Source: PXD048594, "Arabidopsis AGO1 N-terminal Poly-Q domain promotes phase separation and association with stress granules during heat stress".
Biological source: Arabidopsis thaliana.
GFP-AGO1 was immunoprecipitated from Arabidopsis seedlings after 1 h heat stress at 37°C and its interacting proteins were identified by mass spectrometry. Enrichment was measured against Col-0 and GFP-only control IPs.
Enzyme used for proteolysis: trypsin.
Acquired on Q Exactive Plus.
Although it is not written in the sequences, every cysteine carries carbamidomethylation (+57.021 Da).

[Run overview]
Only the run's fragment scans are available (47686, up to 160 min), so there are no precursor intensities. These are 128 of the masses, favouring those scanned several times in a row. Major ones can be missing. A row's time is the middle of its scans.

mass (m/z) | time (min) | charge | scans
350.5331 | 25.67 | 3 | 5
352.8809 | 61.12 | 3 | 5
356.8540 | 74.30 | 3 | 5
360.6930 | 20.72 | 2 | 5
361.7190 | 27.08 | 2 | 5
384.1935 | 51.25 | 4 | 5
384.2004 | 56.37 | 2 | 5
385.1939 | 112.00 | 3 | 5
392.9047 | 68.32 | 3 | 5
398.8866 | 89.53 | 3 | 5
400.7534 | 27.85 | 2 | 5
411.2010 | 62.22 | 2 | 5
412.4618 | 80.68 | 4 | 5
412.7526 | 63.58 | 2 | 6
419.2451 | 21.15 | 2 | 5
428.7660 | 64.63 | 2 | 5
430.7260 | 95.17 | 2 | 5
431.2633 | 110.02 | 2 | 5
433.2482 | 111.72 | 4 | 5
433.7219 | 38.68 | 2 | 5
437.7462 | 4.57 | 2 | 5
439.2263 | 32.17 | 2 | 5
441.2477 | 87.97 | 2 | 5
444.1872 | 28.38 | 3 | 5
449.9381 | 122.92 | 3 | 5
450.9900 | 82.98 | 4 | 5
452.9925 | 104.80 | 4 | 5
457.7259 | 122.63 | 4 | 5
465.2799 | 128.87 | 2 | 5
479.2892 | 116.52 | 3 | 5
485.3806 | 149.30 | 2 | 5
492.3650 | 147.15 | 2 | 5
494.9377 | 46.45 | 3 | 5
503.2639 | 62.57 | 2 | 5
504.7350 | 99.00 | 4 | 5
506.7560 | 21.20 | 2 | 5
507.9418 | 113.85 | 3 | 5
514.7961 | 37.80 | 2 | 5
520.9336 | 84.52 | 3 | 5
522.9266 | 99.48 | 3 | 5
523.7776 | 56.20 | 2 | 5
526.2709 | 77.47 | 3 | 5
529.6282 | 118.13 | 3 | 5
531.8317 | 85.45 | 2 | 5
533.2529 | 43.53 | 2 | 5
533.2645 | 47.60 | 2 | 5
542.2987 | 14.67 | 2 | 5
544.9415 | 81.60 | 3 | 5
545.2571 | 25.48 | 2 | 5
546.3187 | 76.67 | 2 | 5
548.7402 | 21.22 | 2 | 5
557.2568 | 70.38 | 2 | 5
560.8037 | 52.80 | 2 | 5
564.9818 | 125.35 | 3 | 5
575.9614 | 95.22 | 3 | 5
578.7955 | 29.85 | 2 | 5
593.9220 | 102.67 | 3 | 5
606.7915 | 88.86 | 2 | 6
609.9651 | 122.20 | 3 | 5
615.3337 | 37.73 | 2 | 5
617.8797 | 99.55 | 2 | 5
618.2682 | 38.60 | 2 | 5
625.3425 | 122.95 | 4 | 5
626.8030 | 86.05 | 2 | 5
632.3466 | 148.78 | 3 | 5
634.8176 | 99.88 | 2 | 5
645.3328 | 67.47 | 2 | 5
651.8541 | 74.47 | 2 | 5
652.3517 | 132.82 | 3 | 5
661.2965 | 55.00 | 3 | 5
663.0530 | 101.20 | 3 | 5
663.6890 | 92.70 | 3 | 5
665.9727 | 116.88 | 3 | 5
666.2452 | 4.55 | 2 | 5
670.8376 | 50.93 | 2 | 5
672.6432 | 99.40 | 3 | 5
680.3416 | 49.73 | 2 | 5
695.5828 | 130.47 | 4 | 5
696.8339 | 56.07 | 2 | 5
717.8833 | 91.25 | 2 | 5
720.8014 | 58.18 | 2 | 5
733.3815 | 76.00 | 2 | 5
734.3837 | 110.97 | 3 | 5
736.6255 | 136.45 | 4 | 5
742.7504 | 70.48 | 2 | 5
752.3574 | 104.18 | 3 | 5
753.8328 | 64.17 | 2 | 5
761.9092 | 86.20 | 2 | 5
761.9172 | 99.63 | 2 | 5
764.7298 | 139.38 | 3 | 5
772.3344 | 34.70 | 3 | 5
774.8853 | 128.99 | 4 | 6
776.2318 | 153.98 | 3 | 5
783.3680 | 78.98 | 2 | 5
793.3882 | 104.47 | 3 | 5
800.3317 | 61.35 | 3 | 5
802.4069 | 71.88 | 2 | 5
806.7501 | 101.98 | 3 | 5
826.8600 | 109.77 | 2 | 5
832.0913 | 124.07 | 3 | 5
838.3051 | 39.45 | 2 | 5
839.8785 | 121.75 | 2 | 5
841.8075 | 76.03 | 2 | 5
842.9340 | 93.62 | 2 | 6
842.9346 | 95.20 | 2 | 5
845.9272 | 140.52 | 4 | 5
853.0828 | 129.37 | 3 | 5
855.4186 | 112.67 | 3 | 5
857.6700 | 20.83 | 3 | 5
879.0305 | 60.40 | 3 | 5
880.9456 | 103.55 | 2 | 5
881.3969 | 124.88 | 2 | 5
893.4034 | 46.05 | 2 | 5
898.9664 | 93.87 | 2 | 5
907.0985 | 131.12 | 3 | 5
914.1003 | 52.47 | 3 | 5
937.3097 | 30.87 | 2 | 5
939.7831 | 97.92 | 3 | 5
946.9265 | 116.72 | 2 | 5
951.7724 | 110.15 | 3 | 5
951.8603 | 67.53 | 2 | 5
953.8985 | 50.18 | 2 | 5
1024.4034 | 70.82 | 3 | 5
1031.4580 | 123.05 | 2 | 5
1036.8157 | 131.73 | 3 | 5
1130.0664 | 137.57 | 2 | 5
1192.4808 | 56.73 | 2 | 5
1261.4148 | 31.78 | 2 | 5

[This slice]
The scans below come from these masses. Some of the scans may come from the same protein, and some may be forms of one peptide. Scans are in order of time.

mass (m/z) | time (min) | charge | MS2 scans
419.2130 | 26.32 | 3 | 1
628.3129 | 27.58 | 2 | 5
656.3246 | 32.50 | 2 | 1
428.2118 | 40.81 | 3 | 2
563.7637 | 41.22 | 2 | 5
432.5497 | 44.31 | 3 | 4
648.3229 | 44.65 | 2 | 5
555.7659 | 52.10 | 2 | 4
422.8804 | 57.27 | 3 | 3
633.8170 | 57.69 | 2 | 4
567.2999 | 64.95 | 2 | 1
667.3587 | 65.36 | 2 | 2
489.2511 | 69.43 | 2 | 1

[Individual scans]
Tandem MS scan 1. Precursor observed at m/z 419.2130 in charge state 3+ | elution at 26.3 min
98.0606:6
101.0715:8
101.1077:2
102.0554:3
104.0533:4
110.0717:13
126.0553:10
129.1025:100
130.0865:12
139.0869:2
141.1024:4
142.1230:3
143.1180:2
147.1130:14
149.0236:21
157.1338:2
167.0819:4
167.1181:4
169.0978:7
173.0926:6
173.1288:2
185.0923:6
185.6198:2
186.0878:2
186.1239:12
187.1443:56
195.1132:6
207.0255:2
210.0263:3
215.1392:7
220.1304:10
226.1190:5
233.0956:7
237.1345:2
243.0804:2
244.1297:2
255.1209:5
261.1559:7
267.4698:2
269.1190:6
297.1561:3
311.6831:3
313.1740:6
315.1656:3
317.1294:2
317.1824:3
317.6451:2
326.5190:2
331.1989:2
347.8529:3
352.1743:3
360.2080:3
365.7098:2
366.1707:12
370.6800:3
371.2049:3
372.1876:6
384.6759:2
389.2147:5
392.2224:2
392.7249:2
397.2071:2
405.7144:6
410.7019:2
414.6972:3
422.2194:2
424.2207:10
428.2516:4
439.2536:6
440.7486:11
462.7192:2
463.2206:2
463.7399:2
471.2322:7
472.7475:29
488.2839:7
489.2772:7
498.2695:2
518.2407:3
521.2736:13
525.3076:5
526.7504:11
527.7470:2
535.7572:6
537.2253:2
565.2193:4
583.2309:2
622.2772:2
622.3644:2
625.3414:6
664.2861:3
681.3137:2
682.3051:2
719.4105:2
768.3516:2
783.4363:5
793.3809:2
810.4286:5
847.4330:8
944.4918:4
Call: GKEMGQHVQNK
Match confidence: very high
Peaks accounted for: 101.0715 -> imm. Q; 101.1077 -> imm. K; 102.0554 -> imm. E; 104.0533 -> imm. M; 110.0717 -> imm. H; 129.1025 -> y1-H2O; 130.0865 -> y1-NH3; 147.1130 -> y1; 169.0978 -> b2-NH3; 186.1239 -> b2; 195.1132 -> y3²⁺; 244.1297 -> y2-NH3; 261.1559 -> y2; 297.1561 -> b3-H2O; 313.1740 -> y5²⁺; 315.1656 -> b3; 317.1294 -> int MGQ; 371.2049 -> y3-H2O; 372.1876 -> y3-NH3; 384.6759 -> b7²⁺; 389.2147 -> y3; 405.7144 -> y7²⁺; 462.7192 -> y8-NH3²⁺; 463.2206 -> y8-NH3²⁺+i; 471.2322 -> y8²⁺; 488.2839 -> y4; 526.7504 -> y9-H2O²⁺; 535.7572 -> y9²⁺; 625.3414 -> y5; 768.3516 -> b7; 810.4286 -> y7

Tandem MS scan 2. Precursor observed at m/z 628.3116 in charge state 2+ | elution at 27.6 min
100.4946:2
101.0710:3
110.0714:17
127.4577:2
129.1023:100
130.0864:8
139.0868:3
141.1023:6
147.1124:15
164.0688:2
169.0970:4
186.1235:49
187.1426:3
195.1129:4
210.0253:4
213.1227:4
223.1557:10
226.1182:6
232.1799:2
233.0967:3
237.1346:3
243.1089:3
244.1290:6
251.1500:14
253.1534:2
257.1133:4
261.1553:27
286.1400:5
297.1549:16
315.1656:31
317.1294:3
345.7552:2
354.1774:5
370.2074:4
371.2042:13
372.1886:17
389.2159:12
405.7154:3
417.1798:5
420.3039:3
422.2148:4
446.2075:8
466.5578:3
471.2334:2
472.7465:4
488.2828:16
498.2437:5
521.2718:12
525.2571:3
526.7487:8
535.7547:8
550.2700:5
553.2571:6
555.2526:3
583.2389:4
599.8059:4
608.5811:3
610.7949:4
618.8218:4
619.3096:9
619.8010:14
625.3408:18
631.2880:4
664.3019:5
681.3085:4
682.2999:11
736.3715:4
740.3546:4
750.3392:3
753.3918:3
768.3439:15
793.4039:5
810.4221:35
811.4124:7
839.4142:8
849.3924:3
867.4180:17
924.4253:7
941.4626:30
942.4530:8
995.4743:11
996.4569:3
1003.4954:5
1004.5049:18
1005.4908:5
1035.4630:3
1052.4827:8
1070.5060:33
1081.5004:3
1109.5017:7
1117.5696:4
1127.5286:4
The same neutral mass as scan 1, at another charge. Recurring here: scan 1's y2, y3, y4, y5, y7, y7²⁺, y8²⁺ and y9²⁺.
Call: GKEMGQHVQNK
Match confidence: very high
Peaks accounted for: 101.0710 -> imm. Q; 110.0714 -> imm. H; 129.1023 -> y1-H2O; 130.0864 -> y1-NH3; 147.1124 -> y1; 169.0970 -> b2-NH3; 186.1235 -> b2; 237.1346 -> int HV; 243.1089 -> b5-H2O²⁺; 244.1290 -> y2-NH3; 261.1553 -> y2; 297.1549 -> b3-H2O; 315.1656 -> b3; 317.1294 -> int MGQ; 371.2042 -> y3-H2O; 372.1886 -> y3-NH3; 389.2159 -> y3; 405.7154 -> y7²⁺; 422.2148 -> int GQHV; 446.2075 -> b4; 471.2334 -> y8²⁺; 488.2828 -> y4; 498.2437 -> b9²⁺; 526.7487 -> y9-H2O²⁺; 535.7547 -> y9²⁺; 555.2526 -> b10²⁺; 599.8059 -> y10²⁺; 619.3096 -> precursor-H2O²⁺; 619.8010 -> precursor-NH3²⁺; 625.3408 -> y5; 631.2880 -> b6; 736.3715 -> y6-NH3; 740.3546 -> a7; 750.3392 -> b7-H2O; 753.3918 -> y6; 768.3439 -> b7; 793.4039 -> y7-NH3; 810.4221 -> y7; 839.4142 -> a8; 849.3924 -> b8-H2O; 867.4180 -> b8; 924.4253 -> y8-NH3; 941.4626 -> y8; 995.4743 -> b9; 1052.4827 -> y9-H2O; 1070.5060 -> y9; 1109.5017 -> b10

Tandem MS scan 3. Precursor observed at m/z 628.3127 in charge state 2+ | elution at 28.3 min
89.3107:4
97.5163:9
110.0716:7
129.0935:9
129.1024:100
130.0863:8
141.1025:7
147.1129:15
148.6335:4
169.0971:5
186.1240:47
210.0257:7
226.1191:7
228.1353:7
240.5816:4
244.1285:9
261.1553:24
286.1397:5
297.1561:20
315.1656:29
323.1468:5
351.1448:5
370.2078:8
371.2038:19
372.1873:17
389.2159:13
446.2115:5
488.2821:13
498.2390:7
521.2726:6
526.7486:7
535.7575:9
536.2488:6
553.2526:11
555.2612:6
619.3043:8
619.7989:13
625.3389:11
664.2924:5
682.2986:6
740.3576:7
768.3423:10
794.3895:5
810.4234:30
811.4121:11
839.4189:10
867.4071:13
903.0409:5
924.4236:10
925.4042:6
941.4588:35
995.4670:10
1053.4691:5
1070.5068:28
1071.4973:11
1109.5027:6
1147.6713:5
Same precursor as scan 2. Shared peaks include scan 2's y2, y3, y4, y5, y7, y8, y9 and y9²⁺.
Call: GKEMGQHVQNK
Match confidence: very high
Peaks accounted for: 110.0716 -> imm. H; 129.1024 -> y1-H2O; 130.0863 -> y1-NH3; 147.1129 -> y1; 169.0971 -> b2-NH3; 186.1240 -> b2; 228.1353 -> int VQ; 244.1285 -> y2-NH3; 261.1553 -> y2; 297.1561 -> b3-H2O; 315.1656 -> b3; 323.1468 -> int GQH; 371.2038 -> y3-H2O; 372.1873 -> y3-NH3; 389.2159 -> y3; 446.2115 -> b4; 488.2821 -> y4; 498.2390 -> b9²⁺; 526.7486 -> y9-H2O²⁺; 535.7575 -> y9²⁺; 555.2612 -> b10²⁺; 619.3043 -> precursor-H2O²⁺; 619.7989 -> precursor-NH3²⁺; 625.3389 -> y5; 768.3423 -> b7; 810.4234 -> y7; 839.4189 -> a8; 867.4071 -> b8; 924.4236 -> y8-NH3; 941.4588 -> y8; 995.4670 -> b9; 1053.4691 -> y9-NH3; 1070.5068 -> y9; 1109.5027 -> b10

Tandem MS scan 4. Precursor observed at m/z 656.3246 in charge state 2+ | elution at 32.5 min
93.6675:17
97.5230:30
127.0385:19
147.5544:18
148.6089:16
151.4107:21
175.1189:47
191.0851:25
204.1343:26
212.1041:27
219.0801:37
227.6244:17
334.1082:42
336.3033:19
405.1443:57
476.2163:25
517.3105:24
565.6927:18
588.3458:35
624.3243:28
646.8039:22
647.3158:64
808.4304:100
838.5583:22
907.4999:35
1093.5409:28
Call: M[+15.9949]ADAVGYAGQKGK
Match confidence: very high
Peaks accounted for: 191.0851 -> a2; 204.1343 -> y2; 219.0801 -> b2; 334.1082 -> b3; 405.1443 -> b4; 517.3105 -> y5; 588.3458 -> y6; 624.3243 -> precursor-CH4SO²⁺; 647.3158 -> precursor-H2O²⁺; 808.4304 -> y8; 907.4999 -> y9

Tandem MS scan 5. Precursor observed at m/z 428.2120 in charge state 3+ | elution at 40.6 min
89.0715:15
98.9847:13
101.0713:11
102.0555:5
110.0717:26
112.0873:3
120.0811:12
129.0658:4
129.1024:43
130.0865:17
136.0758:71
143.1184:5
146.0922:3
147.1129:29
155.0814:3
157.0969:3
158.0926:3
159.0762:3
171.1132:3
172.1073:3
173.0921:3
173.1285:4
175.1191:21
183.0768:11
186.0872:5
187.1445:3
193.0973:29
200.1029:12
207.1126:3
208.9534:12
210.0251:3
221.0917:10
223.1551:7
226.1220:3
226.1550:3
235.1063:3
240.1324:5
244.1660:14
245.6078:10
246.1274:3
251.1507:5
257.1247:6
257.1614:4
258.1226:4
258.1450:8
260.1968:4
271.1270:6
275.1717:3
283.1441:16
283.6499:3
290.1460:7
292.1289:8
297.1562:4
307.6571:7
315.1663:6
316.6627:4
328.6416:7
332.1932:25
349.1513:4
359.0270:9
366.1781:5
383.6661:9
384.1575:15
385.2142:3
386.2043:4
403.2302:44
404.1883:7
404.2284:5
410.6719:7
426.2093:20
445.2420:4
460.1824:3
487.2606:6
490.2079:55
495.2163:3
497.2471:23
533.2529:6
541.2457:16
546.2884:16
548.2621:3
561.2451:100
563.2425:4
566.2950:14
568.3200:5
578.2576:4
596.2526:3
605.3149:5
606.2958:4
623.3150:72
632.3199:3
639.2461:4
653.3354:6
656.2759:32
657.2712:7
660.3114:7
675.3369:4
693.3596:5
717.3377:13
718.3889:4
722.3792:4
Call: RM[+15.9949]ADAVGYAGQK
Match confidence: very high
Peaks accounted for: 101.0713 -> imm. Q; 112.0873 -> imm. R-NH3; 129.0658 -> int AG; 129.1024 -> y1-H2O; 130.0865 -> y1-NH3; 136.0758 -> imm. Y; 143.1184 -> int AV-CO; 147.1129 -> y1; 157.0969 -> int VG; 158.0926 -> int GQ-CO; 171.1132 -> int AV; 186.0872 -> int GQ; 193.0973 -> int GY-CO; 207.1126 -> int YA-CO; 221.0917 -> int GY; 235.1063 -> int YA; 245.6078 -> b4²⁺; 257.1247 -> int AGQ; 257.1614 -> y2-H2O; 258.1450 -> y2-NH3; 275.1717 -> y2; 283.6499 -> y5²⁺; 292.1289 -> int GYA; 315.1663 -> y3-NH3; 332.1932 -> y3; 349.1513 -> int GYAG; 386.2043 -> y4-NH3; 403.2302 -> y4; 426.2093 -> b4-CH4SO; 490.2079 -> b4; 497.2471 -> b5-CH4SO; 533.2529 -> a5; 561.2451 -> b5; 566.2950 -> y5; 623.3150 -> y6; 632.3199 -> a6; 653.3354 -> b7-CH4SO; 660.3114 -> b6; 717.3377 -> b7; 722.3792 -> y7

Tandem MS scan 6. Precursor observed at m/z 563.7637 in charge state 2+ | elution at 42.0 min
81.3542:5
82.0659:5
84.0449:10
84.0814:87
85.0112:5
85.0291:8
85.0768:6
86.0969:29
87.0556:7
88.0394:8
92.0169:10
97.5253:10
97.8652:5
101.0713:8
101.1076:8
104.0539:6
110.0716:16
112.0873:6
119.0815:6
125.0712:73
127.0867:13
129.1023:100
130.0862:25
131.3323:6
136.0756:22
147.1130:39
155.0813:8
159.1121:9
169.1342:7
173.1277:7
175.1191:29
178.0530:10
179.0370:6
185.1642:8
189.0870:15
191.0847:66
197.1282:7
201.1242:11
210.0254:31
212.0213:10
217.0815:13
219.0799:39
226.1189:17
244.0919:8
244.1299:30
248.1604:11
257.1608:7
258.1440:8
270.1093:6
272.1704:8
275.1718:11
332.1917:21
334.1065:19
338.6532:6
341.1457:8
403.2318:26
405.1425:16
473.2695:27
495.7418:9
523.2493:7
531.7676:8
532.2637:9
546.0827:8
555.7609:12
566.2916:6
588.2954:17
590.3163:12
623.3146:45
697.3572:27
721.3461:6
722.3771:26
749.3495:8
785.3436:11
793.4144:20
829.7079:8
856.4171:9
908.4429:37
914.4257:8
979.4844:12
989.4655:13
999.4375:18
Compared with scan 5, this peptide measures about 156.10 Da lighter. Shared peaks include that scan's y1, y2, y3, y4, y5, y6 and y7. Shifted by that mass: that scan's b4 to 334.1065 (b3 here), b5 to 405.1425 (b4 here).
Call: M[+15.9949]ADAVGYAGQK
Match confidence: very high
Peaks accounted for: 84.0449 -> imm. Q-NH3; 84.0814 -> imm. K-NH3; 88.0394 -> imm. D; 101.0713 -> imm. Q; 101.1076 -> imm. K; 104.0539 -> imm. M; 129.1023 -> y1-H2O; 130.0862 -> y1-NH3; 136.0756 -> imm. Y; 147.1130 -> y1; 155.0813 -> b2-CH4SO; 191.0847 -> a2; 219.0799 -> b2; 257.1608 -> y2-H2O; 258.1440 -> y2-NH3; 270.1093 -> b3-CH4SO; 275.1718 -> y2; 332.1917 -> y3; 334.1065 -> b3; 341.1457 -> b4-CH4SO; 403.2318 -> y4; 405.1425 -> b4; 531.7676 -> precursor-CH4SO²⁺; 566.2916 -> y5; 623.3146 -> y6; 722.3771 -> y7; 793.4144 -> y8; 908.4429 -> y9; 979.4844 -> y10

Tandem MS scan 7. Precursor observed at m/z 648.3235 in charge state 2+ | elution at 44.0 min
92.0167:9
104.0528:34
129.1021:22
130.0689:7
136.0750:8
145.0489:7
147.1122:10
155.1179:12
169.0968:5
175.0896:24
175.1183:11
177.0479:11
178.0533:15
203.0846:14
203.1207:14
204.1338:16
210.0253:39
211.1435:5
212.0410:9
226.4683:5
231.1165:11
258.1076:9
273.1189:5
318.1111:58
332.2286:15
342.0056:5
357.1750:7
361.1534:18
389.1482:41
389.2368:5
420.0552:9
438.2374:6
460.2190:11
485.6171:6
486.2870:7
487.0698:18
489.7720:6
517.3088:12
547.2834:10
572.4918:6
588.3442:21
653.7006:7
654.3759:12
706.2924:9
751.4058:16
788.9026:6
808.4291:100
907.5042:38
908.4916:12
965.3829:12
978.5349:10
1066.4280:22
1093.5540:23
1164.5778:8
Compared with scan 4, the neutral mass is about 16.00 Da lighter. The peaks in common include that scan's y2, y5, y6, y8 and y9. Moved by the same mass: scan 4's b2 to 203.0846, b3 to 318.1111, b4 to 389.1482.
Call: MADAVGYAGQKGK
Match confidence: very high
Peaks accounted for: 104.0528 -> imm. M; 129.1021 -> y1-H2O; 136.0750 -> imm. Y; 147.1122 -> y1; 175.0896 -> a2; 203.0846 -> b2; 204.1338 -> y2; 258.1076 -> int ADA; 318.1111 -> b3; 332.2286 -> y3; 357.1750 -> int ADAV; 361.1534 -> a4; 389.1482 -> b4; 489.7720 -> y10²⁺; 517.3088 -> y5; 547.2834 -> y11²⁺; 588.3442 -> y6; 751.4058 -> y7; 808.4291 -> y8; 907.5042 -> y9; 978.5349 -> y10; 1093.5540 -> y11

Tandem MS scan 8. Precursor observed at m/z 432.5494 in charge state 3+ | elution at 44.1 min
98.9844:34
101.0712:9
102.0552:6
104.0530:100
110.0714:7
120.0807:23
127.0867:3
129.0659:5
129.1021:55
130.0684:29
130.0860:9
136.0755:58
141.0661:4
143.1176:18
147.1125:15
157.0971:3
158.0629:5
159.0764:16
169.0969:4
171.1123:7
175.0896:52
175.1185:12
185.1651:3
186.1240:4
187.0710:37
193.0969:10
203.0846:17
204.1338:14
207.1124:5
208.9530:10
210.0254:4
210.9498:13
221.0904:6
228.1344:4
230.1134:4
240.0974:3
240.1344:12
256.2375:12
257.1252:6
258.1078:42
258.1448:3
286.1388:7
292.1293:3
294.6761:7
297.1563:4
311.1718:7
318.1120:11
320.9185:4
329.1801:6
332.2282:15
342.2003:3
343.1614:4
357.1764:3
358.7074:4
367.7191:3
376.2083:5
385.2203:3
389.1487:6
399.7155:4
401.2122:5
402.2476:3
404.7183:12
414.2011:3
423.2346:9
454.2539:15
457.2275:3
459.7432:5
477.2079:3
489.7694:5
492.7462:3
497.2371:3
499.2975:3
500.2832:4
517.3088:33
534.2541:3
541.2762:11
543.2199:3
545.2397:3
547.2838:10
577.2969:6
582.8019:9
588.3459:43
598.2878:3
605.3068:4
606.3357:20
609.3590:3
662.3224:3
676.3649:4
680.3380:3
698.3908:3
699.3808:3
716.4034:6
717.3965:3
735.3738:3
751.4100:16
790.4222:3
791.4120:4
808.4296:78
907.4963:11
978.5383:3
Same neutral mass as scan 7, in a different charge state and at about the same time. Recurring here: that scan's y5, y6, y7, y8, y9, y10, y10²⁺ and y11²⁺.
Call: MADAVGYAGQKGK
Match confidence: high
Peaks accounted for: 101.0712 -> imm. Q; 104.0530 -> imm. M; 129.0659 -> int AG; 129.1021 -> y1-H2O; 130.0860 -> y1-NH3; 136.0755 -> imm. Y; 143.1176 -> int AV-CO; 147.1125 -> y1; 157.0971 -> int VG; 159.0764 -> int AD-CO; 171.1123 -> int AV; 175.0896 -> a2; 186.1240 -> y2-H2O; 187.0710 -> int AD; 193.0969 -> int GY-CO; 203.0846 -> b2; 204.1338 -> y2; 221.0904 -> int GY; 228.1344 -> int AVG; 257.1252 -> int AGQ; 258.1078 -> int ADA; 286.1388 -> int DAV; 292.1293 -> int GYA; 294.6761 -> y6²⁺; 318.1120 -> b3; 332.2282 -> y3; 343.1614 -> int DAVG; 357.1764 -> int ADAV; 376.2083 -> y7²⁺; 385.2203 -> int AGQK; 389.1487 -> b4; 404.7183 -> y8²⁺; 454.2539 -> y9²⁺; 489.7694 -> y10²⁺; 500.2832 -> y5-NH3; 517.3088 -> y5; 545.2397 -> b6; 547.2838 -> y11²⁺; 582.8019 -> y12²⁺; 588.3459 -> y6; 751.4100 -> y7; 808.4296 -> y8; 907.4963 -> y9; 978.5383 -> y10

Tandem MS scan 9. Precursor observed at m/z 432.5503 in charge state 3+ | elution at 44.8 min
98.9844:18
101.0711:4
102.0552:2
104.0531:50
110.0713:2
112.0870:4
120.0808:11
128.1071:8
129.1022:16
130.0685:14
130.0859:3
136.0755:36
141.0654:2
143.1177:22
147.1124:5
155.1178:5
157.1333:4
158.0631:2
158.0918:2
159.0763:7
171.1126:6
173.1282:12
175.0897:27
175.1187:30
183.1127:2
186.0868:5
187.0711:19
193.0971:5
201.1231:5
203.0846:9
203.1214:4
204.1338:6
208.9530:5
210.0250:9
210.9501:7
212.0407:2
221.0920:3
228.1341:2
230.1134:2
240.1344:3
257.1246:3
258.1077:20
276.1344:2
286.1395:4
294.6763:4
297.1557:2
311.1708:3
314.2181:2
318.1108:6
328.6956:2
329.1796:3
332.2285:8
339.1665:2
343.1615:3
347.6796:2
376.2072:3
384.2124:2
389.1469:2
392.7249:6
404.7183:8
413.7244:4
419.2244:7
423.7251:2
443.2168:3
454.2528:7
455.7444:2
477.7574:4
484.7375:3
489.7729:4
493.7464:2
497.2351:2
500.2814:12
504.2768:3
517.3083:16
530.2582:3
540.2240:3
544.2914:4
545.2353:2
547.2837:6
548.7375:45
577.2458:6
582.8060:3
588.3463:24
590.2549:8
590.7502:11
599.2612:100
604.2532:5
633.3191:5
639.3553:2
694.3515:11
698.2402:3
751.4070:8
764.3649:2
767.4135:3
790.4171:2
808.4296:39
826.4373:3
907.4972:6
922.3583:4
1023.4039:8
The same precursor as scan 8. Shared peaks include scan 8's y7²⁺, y8, y8²⁺, y9, y9²⁺, y10²⁺, y11²⁺ and y12²⁺.
Call: MADAVGYAGQKGK
Match confidence: very high
Peaks accounted for: 101.0711 -> imm. Q; 104.0531 -> imm. M; 129.1022 -> y1-H2O; 130.0859 -> y1-NH3; 136.0755 -> imm. Y; 147.1124 -> y1; 175.0897 -> a2; 203.0846 -> b2; 204.1338 -> y2; 228.1341 -> int AVG; 257.1246 -> int AGQ; 258.1077 -> int ADA; 286.1395 -> int DAV; 294.6763 -> y6²⁺; 314.2181 -> y3-H2O; 318.1108 -> b3; 332.2285 -> y3; 343.1615 -> int DAVG; 376.2072 -> y7²⁺; 389.1469 -> b4; 404.7183 -> y8²⁺; 454.2528 -> y9²⁺; 489.7729 -> y10²⁺; 500.2814 -> y5-NH3; 517.3083 -> y5; 545.2353 -> b6; 547.2837 -> y11²⁺; 582.8060 -> y12²⁺; 588.3463 -> y6; 751.4070 -> y7; 808.4296 -> y8; 907.4972 -> y9

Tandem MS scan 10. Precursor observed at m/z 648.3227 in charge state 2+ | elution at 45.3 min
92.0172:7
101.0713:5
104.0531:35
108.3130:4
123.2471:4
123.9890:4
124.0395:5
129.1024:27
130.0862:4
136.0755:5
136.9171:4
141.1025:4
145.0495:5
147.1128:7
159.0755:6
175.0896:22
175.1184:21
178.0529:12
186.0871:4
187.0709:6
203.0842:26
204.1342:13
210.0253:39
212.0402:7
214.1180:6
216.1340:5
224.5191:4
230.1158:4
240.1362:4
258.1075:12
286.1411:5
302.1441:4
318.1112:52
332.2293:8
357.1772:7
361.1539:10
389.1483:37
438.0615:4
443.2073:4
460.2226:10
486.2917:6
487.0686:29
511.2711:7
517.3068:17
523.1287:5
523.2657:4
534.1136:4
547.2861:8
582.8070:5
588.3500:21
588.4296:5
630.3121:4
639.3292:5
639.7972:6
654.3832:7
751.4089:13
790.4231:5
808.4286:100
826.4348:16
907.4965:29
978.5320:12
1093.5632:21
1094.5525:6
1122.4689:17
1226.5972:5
The same precursor as scan 7. The peaks in common include that scan's y5, y6, y7, y8, y9, y10, y11 and y11²⁺.
Call: MADAVGYAGQKGK
Match confidence: very high
Peaks accounted for: 101.0713 -> imm. Q; 104.0531 -> imm. M; 129.1024 -> y1-H2O; 130.0862 -> y1-NH3; 136.0755 -> imm. Y; 147.1128 -> y1; 159.0755 -> int AD-CO; 175.0896 -> a2; 186.0871 -> int GQ; 187.0709 -> int AD; 203.0842 -> b2; 204.1342 -> y2; 258.1075 -> int ADA; 286.1411 -> int DAV; 318.1112 -> b3; 332.2293 -> y3; 357.1772 -> int ADAV; 361.1539 -> a4; 389.1483 -> b4; 517.3068 -> y5; 547.2861 -> y11²⁺; 582.8070 -> y12²⁺; 588.3500 -> y6; 751.4089 -> y7; 808.4286 -> y8; 907.4965 -> y9; 978.5320 -> y10; 1093.5632 -> y11

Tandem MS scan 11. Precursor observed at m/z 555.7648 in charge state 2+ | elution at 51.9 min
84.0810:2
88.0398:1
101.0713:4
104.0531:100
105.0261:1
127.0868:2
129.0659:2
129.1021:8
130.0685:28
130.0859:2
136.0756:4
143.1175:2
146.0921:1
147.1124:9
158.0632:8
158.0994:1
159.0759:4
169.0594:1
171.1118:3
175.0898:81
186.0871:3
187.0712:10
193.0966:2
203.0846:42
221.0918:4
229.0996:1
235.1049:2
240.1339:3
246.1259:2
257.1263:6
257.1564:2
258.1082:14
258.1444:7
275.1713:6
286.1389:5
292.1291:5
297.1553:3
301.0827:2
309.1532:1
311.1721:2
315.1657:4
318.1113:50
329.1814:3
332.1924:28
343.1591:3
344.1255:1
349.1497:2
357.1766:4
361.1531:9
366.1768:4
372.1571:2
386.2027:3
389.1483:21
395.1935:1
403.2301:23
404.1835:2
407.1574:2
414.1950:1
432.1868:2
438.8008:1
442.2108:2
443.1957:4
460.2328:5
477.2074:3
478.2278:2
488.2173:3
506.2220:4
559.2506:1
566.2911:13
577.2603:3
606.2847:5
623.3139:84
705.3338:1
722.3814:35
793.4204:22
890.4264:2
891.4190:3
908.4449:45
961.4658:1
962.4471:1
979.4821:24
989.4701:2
Against scan 6, this peptide measures about 16.00 Da lighter. Shared peaks include scan 6's y3, y4, y5, y6, y7, y8, y9 and y10. Moved by the same mass: scan 6's b2 to 203.0846, b3 to 318.1113, b4 to 389.1483.
Call: MADAVGYAGQK
Match confidence: very high
Peaks accounted for: 84.0810 -> imm. K-NH3; 88.0398 -> imm. D; 101.0713 -> imm. Q; 104.0531 -> imm. M; 129.0659 -> int AG; 129.1021 -> y1-H2O; 130.0859 -> y1-NH3; 136.0756 -> imm. Y; 143.1175 -> int AV-CO; 147.1124 -> y1; 159.0759 -> int AD-CO; 171.1118 -> int AV; 175.0898 -> a2; 186.0871 -> int GQ; 187.0712 -> int AD; 193.0966 -> int GY-CO; 203.0846 -> b2; 221.0918 -> int GY; 257.1263 -> int AGQ; 258.1082 -> int ADA; 258.1444 -> y2-NH3; 275.1713 -> y2; 286.1389 -> int DAV; 292.1291 -> int GYA; 315.1657 -> y3-NH3; 318.1113 -> b3; 332.1924 -> y3; 343.1591 -> int DAVG; 349.1497 -> int GYAG; 357.1766 -> int ADAV; 361.1531 -> a4; 386.2027 -> y4-NH3; 389.1483 -> b4; 403.2301 -> y4; 488.2173 -> b5; 566.2911 -> y5; 606.2847 -> y6-NH3; 623.3139 -> y6; 722.3814 -> y7; 793.4204 -> y8; 891.4190 -> y9-NH3; 908.4449 -> y9; 961.4658 -> y10-H2O; 979.4821 -> y10

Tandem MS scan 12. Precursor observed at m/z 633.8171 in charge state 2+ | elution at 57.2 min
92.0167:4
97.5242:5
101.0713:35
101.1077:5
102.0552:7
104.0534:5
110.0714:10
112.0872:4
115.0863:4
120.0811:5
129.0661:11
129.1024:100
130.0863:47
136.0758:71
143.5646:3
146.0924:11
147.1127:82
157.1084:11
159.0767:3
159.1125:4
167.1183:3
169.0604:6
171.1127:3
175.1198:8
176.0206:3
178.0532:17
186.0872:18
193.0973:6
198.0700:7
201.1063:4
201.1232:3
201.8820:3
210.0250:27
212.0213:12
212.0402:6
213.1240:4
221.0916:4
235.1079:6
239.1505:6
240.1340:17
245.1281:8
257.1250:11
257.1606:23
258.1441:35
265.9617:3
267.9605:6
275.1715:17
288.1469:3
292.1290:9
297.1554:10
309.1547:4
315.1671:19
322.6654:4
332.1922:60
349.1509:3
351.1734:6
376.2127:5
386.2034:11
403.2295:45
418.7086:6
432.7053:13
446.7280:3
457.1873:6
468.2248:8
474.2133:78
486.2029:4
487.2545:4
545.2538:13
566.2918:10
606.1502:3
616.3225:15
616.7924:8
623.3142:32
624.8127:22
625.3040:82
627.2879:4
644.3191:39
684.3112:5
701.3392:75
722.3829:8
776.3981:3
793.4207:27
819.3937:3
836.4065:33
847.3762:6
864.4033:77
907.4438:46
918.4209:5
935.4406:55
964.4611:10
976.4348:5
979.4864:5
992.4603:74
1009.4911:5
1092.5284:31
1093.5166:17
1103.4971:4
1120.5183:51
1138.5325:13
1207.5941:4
Relative to scan 5, this peptide measures about 15.99 Da lighter. Shared peaks include scan 5's y1, y2, y3, y4, y5, y6 and y7. Moved by the same mass: scan 5's b4 to 474.2133, b5 to 545.2538, b6 to 644.3191, b7 to 701.3392.
Call: RMADAVGYAGQK
Match confidence: very high
Peaks accounted for: 101.0713 -> imm. Q; 101.1077 -> imm. K; 104.0534 -> imm. M; 112.0872 -> imm. R-NH3; 129.0661 -> int AG; 129.1024 -> y1-H2O; 130.0863 -> y1-NH3; 136.0758 -> imm. Y; 147.1127 -> y1; 171.1127 -> int AV; 186.0872 -> int GQ; 193.0973 -> int GY-CO; 221.0916 -> int GY; 235.1079 -> int YA; 257.1250 -> int AGQ; 257.1606 -> y2-H2O; 258.1441 -> y2-NH3; 275.1715 -> y2; 288.1469 -> b2; 292.1290 -> int GYA; 315.1671 -> y3-NH3; 322.6654 -> b6²⁺; 332.1922 -> y3; 349.1509 -> int GYAG; 351.1734 -> b7²⁺; 386.2034 -> y4-NH3; 403.2295 -> y4; 432.7053 -> b8²⁺; 457.1873 -> b4-NH3; 468.2248 -> b9²⁺; 474.2133 -> b4; 545.2538 -> b5; 566.2918 -> y5; 616.3225 -> a6; 623.3142 -> y6; 624.8127 -> precursor-H2O²⁺; 625.3040 -> precursor-NH3²⁺; 627.2879 -> b6-NH3; 644.3191 -> b6; 684.3112 -> b7-NH3; 701.3392 -> b7; 722.3829 -> y7; 776.3981 -> y8-NH3; 793.4207 -> y8; 836.4065 -> a8; 847.3762 -> b8-NH3; 864.4033 -> b8; 907.4438 -> a9; 918.4209 -> b9-NH3; 935.4406 -> b9; 964.4611 -> a10; 979.4864 -> y10; 992.4603 -> b10; 1092.5284 -> a11; 1103.4971 -> b11-NH3; 1120.5183 -> b11

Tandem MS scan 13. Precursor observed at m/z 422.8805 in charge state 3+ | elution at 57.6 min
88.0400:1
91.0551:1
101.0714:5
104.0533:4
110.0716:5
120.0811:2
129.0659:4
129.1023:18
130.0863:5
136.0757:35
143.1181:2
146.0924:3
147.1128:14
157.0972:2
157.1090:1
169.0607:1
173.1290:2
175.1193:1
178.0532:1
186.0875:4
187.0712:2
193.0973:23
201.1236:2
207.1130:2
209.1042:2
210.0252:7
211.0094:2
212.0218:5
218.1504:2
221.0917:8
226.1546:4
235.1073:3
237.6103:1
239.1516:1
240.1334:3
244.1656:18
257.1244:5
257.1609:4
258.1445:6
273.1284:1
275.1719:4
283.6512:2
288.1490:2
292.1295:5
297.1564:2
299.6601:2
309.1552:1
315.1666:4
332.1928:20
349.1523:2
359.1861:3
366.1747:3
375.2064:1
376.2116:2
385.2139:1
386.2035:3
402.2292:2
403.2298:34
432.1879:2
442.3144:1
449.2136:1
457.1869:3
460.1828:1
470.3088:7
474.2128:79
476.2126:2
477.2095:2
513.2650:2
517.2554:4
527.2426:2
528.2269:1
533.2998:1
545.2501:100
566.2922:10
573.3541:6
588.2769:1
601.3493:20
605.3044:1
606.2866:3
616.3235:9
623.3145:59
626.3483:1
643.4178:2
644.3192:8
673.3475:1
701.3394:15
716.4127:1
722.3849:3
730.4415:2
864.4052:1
Same neutral mass as scan 12, at another charge and at about the same time. The peaks in common include scan 12's b8, y1, y2, y3, y4, y5, y6 and y7.
Call: RMADAVGYAGQK
Match confidence: very high
Peaks accounted for: 88.0400 -> imm. D; 101.0714 -> imm. Q; 104.0533 -> imm. M; 129.0659 -> int AG; 129.1023 -> y1-H2O; 130.0863 -> y1-NH3; 136.0757 -> imm. Y; 147.1128 -> y1; 157.0972 -> int VG; 186.0875 -> int GQ; 187.0712 -> int AD; 193.0973 -> int GY-CO; 207.1130 -> int YA-CO; 221.0917 -> int GY; 235.1073 -> int YA; 237.6103 -> b4²⁺; 257.1244 -> int AGQ; 257.1609 -> y2-H2O; 258.1445 -> y2-NH3; 273.1284 -> b5²⁺; 275.1719 -> y2; 283.6512 -> y5²⁺; 288.1490 -> b2; 292.1295 -> int GYA; 315.1666 -> y3-NH3; 332.1928 -> y3; 349.1523 -> int GYAG; 359.1861 -> b3; 386.2035 -> y4-NH3; 403.2298 -> y4; 457.1869 -> b4-NH3; 474.2128 -> b4; 517.2554 -> a5; 527.2426 -> b5-H2O; 528.2269 -> b5-NH3; 545.2501 -> b5; 566.2922 -> y5; 606.2866 -> y6-NH3; 616.3235 -> a6; 623.3145 -> y6; 644.3192 -> b6; 673.3475 -> a7; 701.3394 -> b7; 722.3849 -> y7; 864.4052 -> b8

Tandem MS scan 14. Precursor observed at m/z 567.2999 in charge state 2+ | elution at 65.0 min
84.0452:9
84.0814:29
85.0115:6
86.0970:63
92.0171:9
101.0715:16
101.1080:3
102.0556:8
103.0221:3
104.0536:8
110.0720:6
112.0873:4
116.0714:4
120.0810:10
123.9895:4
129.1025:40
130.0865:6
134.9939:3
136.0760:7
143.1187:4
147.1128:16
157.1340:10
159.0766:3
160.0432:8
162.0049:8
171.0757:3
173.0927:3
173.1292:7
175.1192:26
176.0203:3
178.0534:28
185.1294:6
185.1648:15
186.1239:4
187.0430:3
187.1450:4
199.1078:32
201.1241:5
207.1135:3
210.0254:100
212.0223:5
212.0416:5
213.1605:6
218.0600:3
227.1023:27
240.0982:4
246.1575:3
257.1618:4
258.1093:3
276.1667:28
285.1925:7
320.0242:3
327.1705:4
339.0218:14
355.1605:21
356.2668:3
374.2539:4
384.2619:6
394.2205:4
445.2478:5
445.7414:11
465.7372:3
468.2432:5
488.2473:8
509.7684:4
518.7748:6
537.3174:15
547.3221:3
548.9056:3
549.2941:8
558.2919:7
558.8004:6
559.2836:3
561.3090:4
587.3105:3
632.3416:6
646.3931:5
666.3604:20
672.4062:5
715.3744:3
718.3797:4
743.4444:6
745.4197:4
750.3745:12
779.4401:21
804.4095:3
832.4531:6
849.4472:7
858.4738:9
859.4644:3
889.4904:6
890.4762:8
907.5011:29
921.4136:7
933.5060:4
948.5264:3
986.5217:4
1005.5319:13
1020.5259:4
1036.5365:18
Call: PEQLEYAKR
Match confidence: very high
Peaks accounted for: 84.0452 -> imm. E-H2O; 84.0814 -> imm. K-NH3; 86.0970 -> imm. L/I; 101.0715 -> imm. Q; 101.1080 -> imm. K; 102.0556 -> imm. E; 112.0873 -> imm. R-NH3; 136.0760 -> imm. Y; 175.1192 -> y1; 199.1078 -> a2; 227.1023 -> b2; 327.1705 -> a3; 355.1605 -> b3; 374.2539 -> y3; 445.2478 -> y7-H2O²⁺; 445.7414 -> y7-NH3²⁺; 468.2432 -> b4; 509.7684 -> y8-H2O²⁺; 518.7748 -> y8²⁺; 537.3174 -> y4; 558.2919 -> precursor-H2O²⁺; 666.3604 -> y5; 779.4401 -> y6; 889.4904 -> y7-H2O; 890.4762 -> y7-NH3; 907.5011 -> y7; 1036.5365 -> y8

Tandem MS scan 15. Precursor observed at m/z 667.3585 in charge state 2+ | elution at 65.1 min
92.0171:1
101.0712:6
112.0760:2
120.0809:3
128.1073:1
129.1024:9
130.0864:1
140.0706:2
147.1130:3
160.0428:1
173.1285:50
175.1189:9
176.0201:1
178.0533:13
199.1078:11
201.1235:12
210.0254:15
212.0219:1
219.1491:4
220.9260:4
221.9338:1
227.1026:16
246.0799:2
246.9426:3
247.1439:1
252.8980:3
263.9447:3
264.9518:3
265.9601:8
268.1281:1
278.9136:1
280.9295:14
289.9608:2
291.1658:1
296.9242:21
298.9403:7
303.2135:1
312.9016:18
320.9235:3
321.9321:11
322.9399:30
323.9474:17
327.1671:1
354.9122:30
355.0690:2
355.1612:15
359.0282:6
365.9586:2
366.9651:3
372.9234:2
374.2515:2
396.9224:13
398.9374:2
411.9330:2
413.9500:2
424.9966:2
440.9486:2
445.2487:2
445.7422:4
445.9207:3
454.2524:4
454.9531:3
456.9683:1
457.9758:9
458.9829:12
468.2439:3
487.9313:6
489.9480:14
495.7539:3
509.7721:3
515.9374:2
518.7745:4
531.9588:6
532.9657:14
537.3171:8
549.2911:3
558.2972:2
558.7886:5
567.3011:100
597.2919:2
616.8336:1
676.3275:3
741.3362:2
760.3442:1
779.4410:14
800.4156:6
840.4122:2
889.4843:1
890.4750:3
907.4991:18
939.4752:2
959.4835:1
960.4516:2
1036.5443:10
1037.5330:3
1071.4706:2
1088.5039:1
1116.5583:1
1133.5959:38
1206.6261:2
Relative to scan 14, this peptide measures about 200.12 Da heavier. Shared peaks include that scan's y1, y3, y4, y6, y7, y8 and y8²⁺.
Call: TVPEQLEYAKR
Match confidence: very high
Peaks accounted for: 101.0712 -> imm. Q; 173.1285 -> a2; 175.1189 -> y1; 199.1078 -> int PE-CO; 201.1235 -> b2; 227.1026 -> int PE; 303.2135 -> y2; 355.1612 -> int PEQ; 374.2515 -> y3; 445.2487 -> y7-H2O²⁺; 445.7422 -> y7-NH3²⁺; 454.2524 -> y7²⁺; 468.2439 -> int PEQL; 509.7721 -> y8-H2O²⁺; 518.7745 -> y8²⁺; 537.3171 -> y4; 558.2972 -> y9-H2O²⁺; 558.7886 -> y9-NH3²⁺; 567.3011 -> y9²⁺; 597.2919 -> int PEQLE; 616.8336 -> y10²⁺; 779.4410 -> y6; 889.4843 -> y7-H2O; 890.4750 -> y7-NH3; 907.4991 -> y7; 1036.5443 -> y8; 1116.5583 -> y9-NH3; 1133.5959 -> y9

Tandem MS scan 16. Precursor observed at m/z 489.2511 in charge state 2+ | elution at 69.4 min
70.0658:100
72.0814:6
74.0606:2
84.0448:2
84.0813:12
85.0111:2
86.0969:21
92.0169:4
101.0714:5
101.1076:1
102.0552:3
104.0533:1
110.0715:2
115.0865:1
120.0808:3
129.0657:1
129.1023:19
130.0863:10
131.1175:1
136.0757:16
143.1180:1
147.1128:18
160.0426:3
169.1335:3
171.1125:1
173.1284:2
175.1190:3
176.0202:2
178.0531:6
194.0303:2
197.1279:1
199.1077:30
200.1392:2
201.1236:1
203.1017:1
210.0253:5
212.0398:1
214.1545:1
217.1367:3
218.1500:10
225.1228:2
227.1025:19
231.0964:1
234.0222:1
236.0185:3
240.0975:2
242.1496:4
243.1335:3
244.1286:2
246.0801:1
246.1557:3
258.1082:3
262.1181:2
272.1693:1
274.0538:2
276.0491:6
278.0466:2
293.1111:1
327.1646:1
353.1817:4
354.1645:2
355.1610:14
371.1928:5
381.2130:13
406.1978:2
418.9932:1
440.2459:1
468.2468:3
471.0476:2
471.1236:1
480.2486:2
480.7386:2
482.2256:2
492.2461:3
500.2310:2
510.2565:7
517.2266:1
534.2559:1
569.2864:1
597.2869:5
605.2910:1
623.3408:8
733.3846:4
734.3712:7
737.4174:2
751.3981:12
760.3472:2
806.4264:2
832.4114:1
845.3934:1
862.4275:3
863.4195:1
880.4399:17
Relative to scan 14, this peptide measures about 156.10 Da lighter. The peaks in common include that scan's b2, b3 and b4. Moved by the same mass: scan 14's y3 to 218.1500 (y2 here), y4 to 381.2130 (y3 here), y5 to 510.2565 (y4 here), y6 to 623.3408 (y5 here), y7 to 751.3981 (y6 here).
Call: PEQLEYAK
Match confidence: very high
Peaks accounted for: 70.0658 -> imm. P; 84.0448 -> imm. E-H2O; 84.0813 -> imm. K-NH3; 86.0969 -> imm. L/I; 101.0714 -> imm. Q; 101.1076 -> imm. K; 102.0552 -> imm. E; 129.1023 -> y1-H2O; 130.0863 -> y1-NH3; 136.0757 -> imm. Y; 147.1128 -> y1; 199.1077 -> a2; 200.1392 -> y2-H2O; 201.1236 -> y2-NH3; 214.1545 -> int QL-CO; 218.1500 -> y2; 225.1228 -> int LE-H2O; 227.1025 -> b2; 240.0975 -> int EQ-H2O; 242.1496 -> int QL; 243.1335 -> int LE; 258.1082 -> int EQ; 293.1111 -> int EY; 327.1646 -> a3; 353.1817 -> int EQL-H2O; 355.1610 -> b3; 371.1928 -> int EQL; 381.2130 -> y3; 406.1978 -> int LEY; 468.2468 -> b4; 480.2486 -> precursor-H2O²⁺; 480.7386 -> precursor-NH3²⁺; 492.2461 -> y4-H2O; 500.2310 -> int EQLE; 510.2565 -> y4; 534.2559 -> int QLEY; 597.2869 -> b5; 623.3408 -> y5; 733.3846 -> y6-H2O; 734.3712 -> y6-NH3; 751.3981 -> y6; 760.3472 -> b6; 862.4275 -> y7-H2O; 863.4195 -> y7-NH3; 880.4399 -> y7

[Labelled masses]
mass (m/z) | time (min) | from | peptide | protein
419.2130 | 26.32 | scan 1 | GKEMGQHVQNK | At5g40420
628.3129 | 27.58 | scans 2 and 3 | GKEMGQHVQNK | At5g40420
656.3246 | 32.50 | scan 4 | M[+15.9949]ADAVGYAGQKGK | At5g40420
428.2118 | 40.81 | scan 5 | RM[+15.9949]ADAVGYAGQK | At5g40420
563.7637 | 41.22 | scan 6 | M[+15.9949]ADAVGYAGQK | At5g40420
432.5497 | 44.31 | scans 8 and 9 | MADAVGYAGQKGK | At5g40420
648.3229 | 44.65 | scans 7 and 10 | MADAVGYAGQKGK | At5g40420
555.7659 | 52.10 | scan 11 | MADAVGYAGQK | At5g40420
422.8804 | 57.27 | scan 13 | RMADAVGYAGQK | At5g40420
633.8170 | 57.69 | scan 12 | RMADAVGYAGQK | At5g40420
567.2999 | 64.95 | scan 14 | PEQLEYAKR | At5g40420
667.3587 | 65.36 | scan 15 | TVPEQLEYAKR | At5g40420
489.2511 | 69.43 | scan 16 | PEQLEYAK | At5g40420

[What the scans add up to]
- Scans 1, 2, 3, 4, 5, 6, 7, 8, 9, 10, 11, 12, 13, 14, 15 and 16: 7 peptides of Oleosin 21.2 kDa (At5g40420, Q39165). These scans cover residues 137-170 of its 199 residues.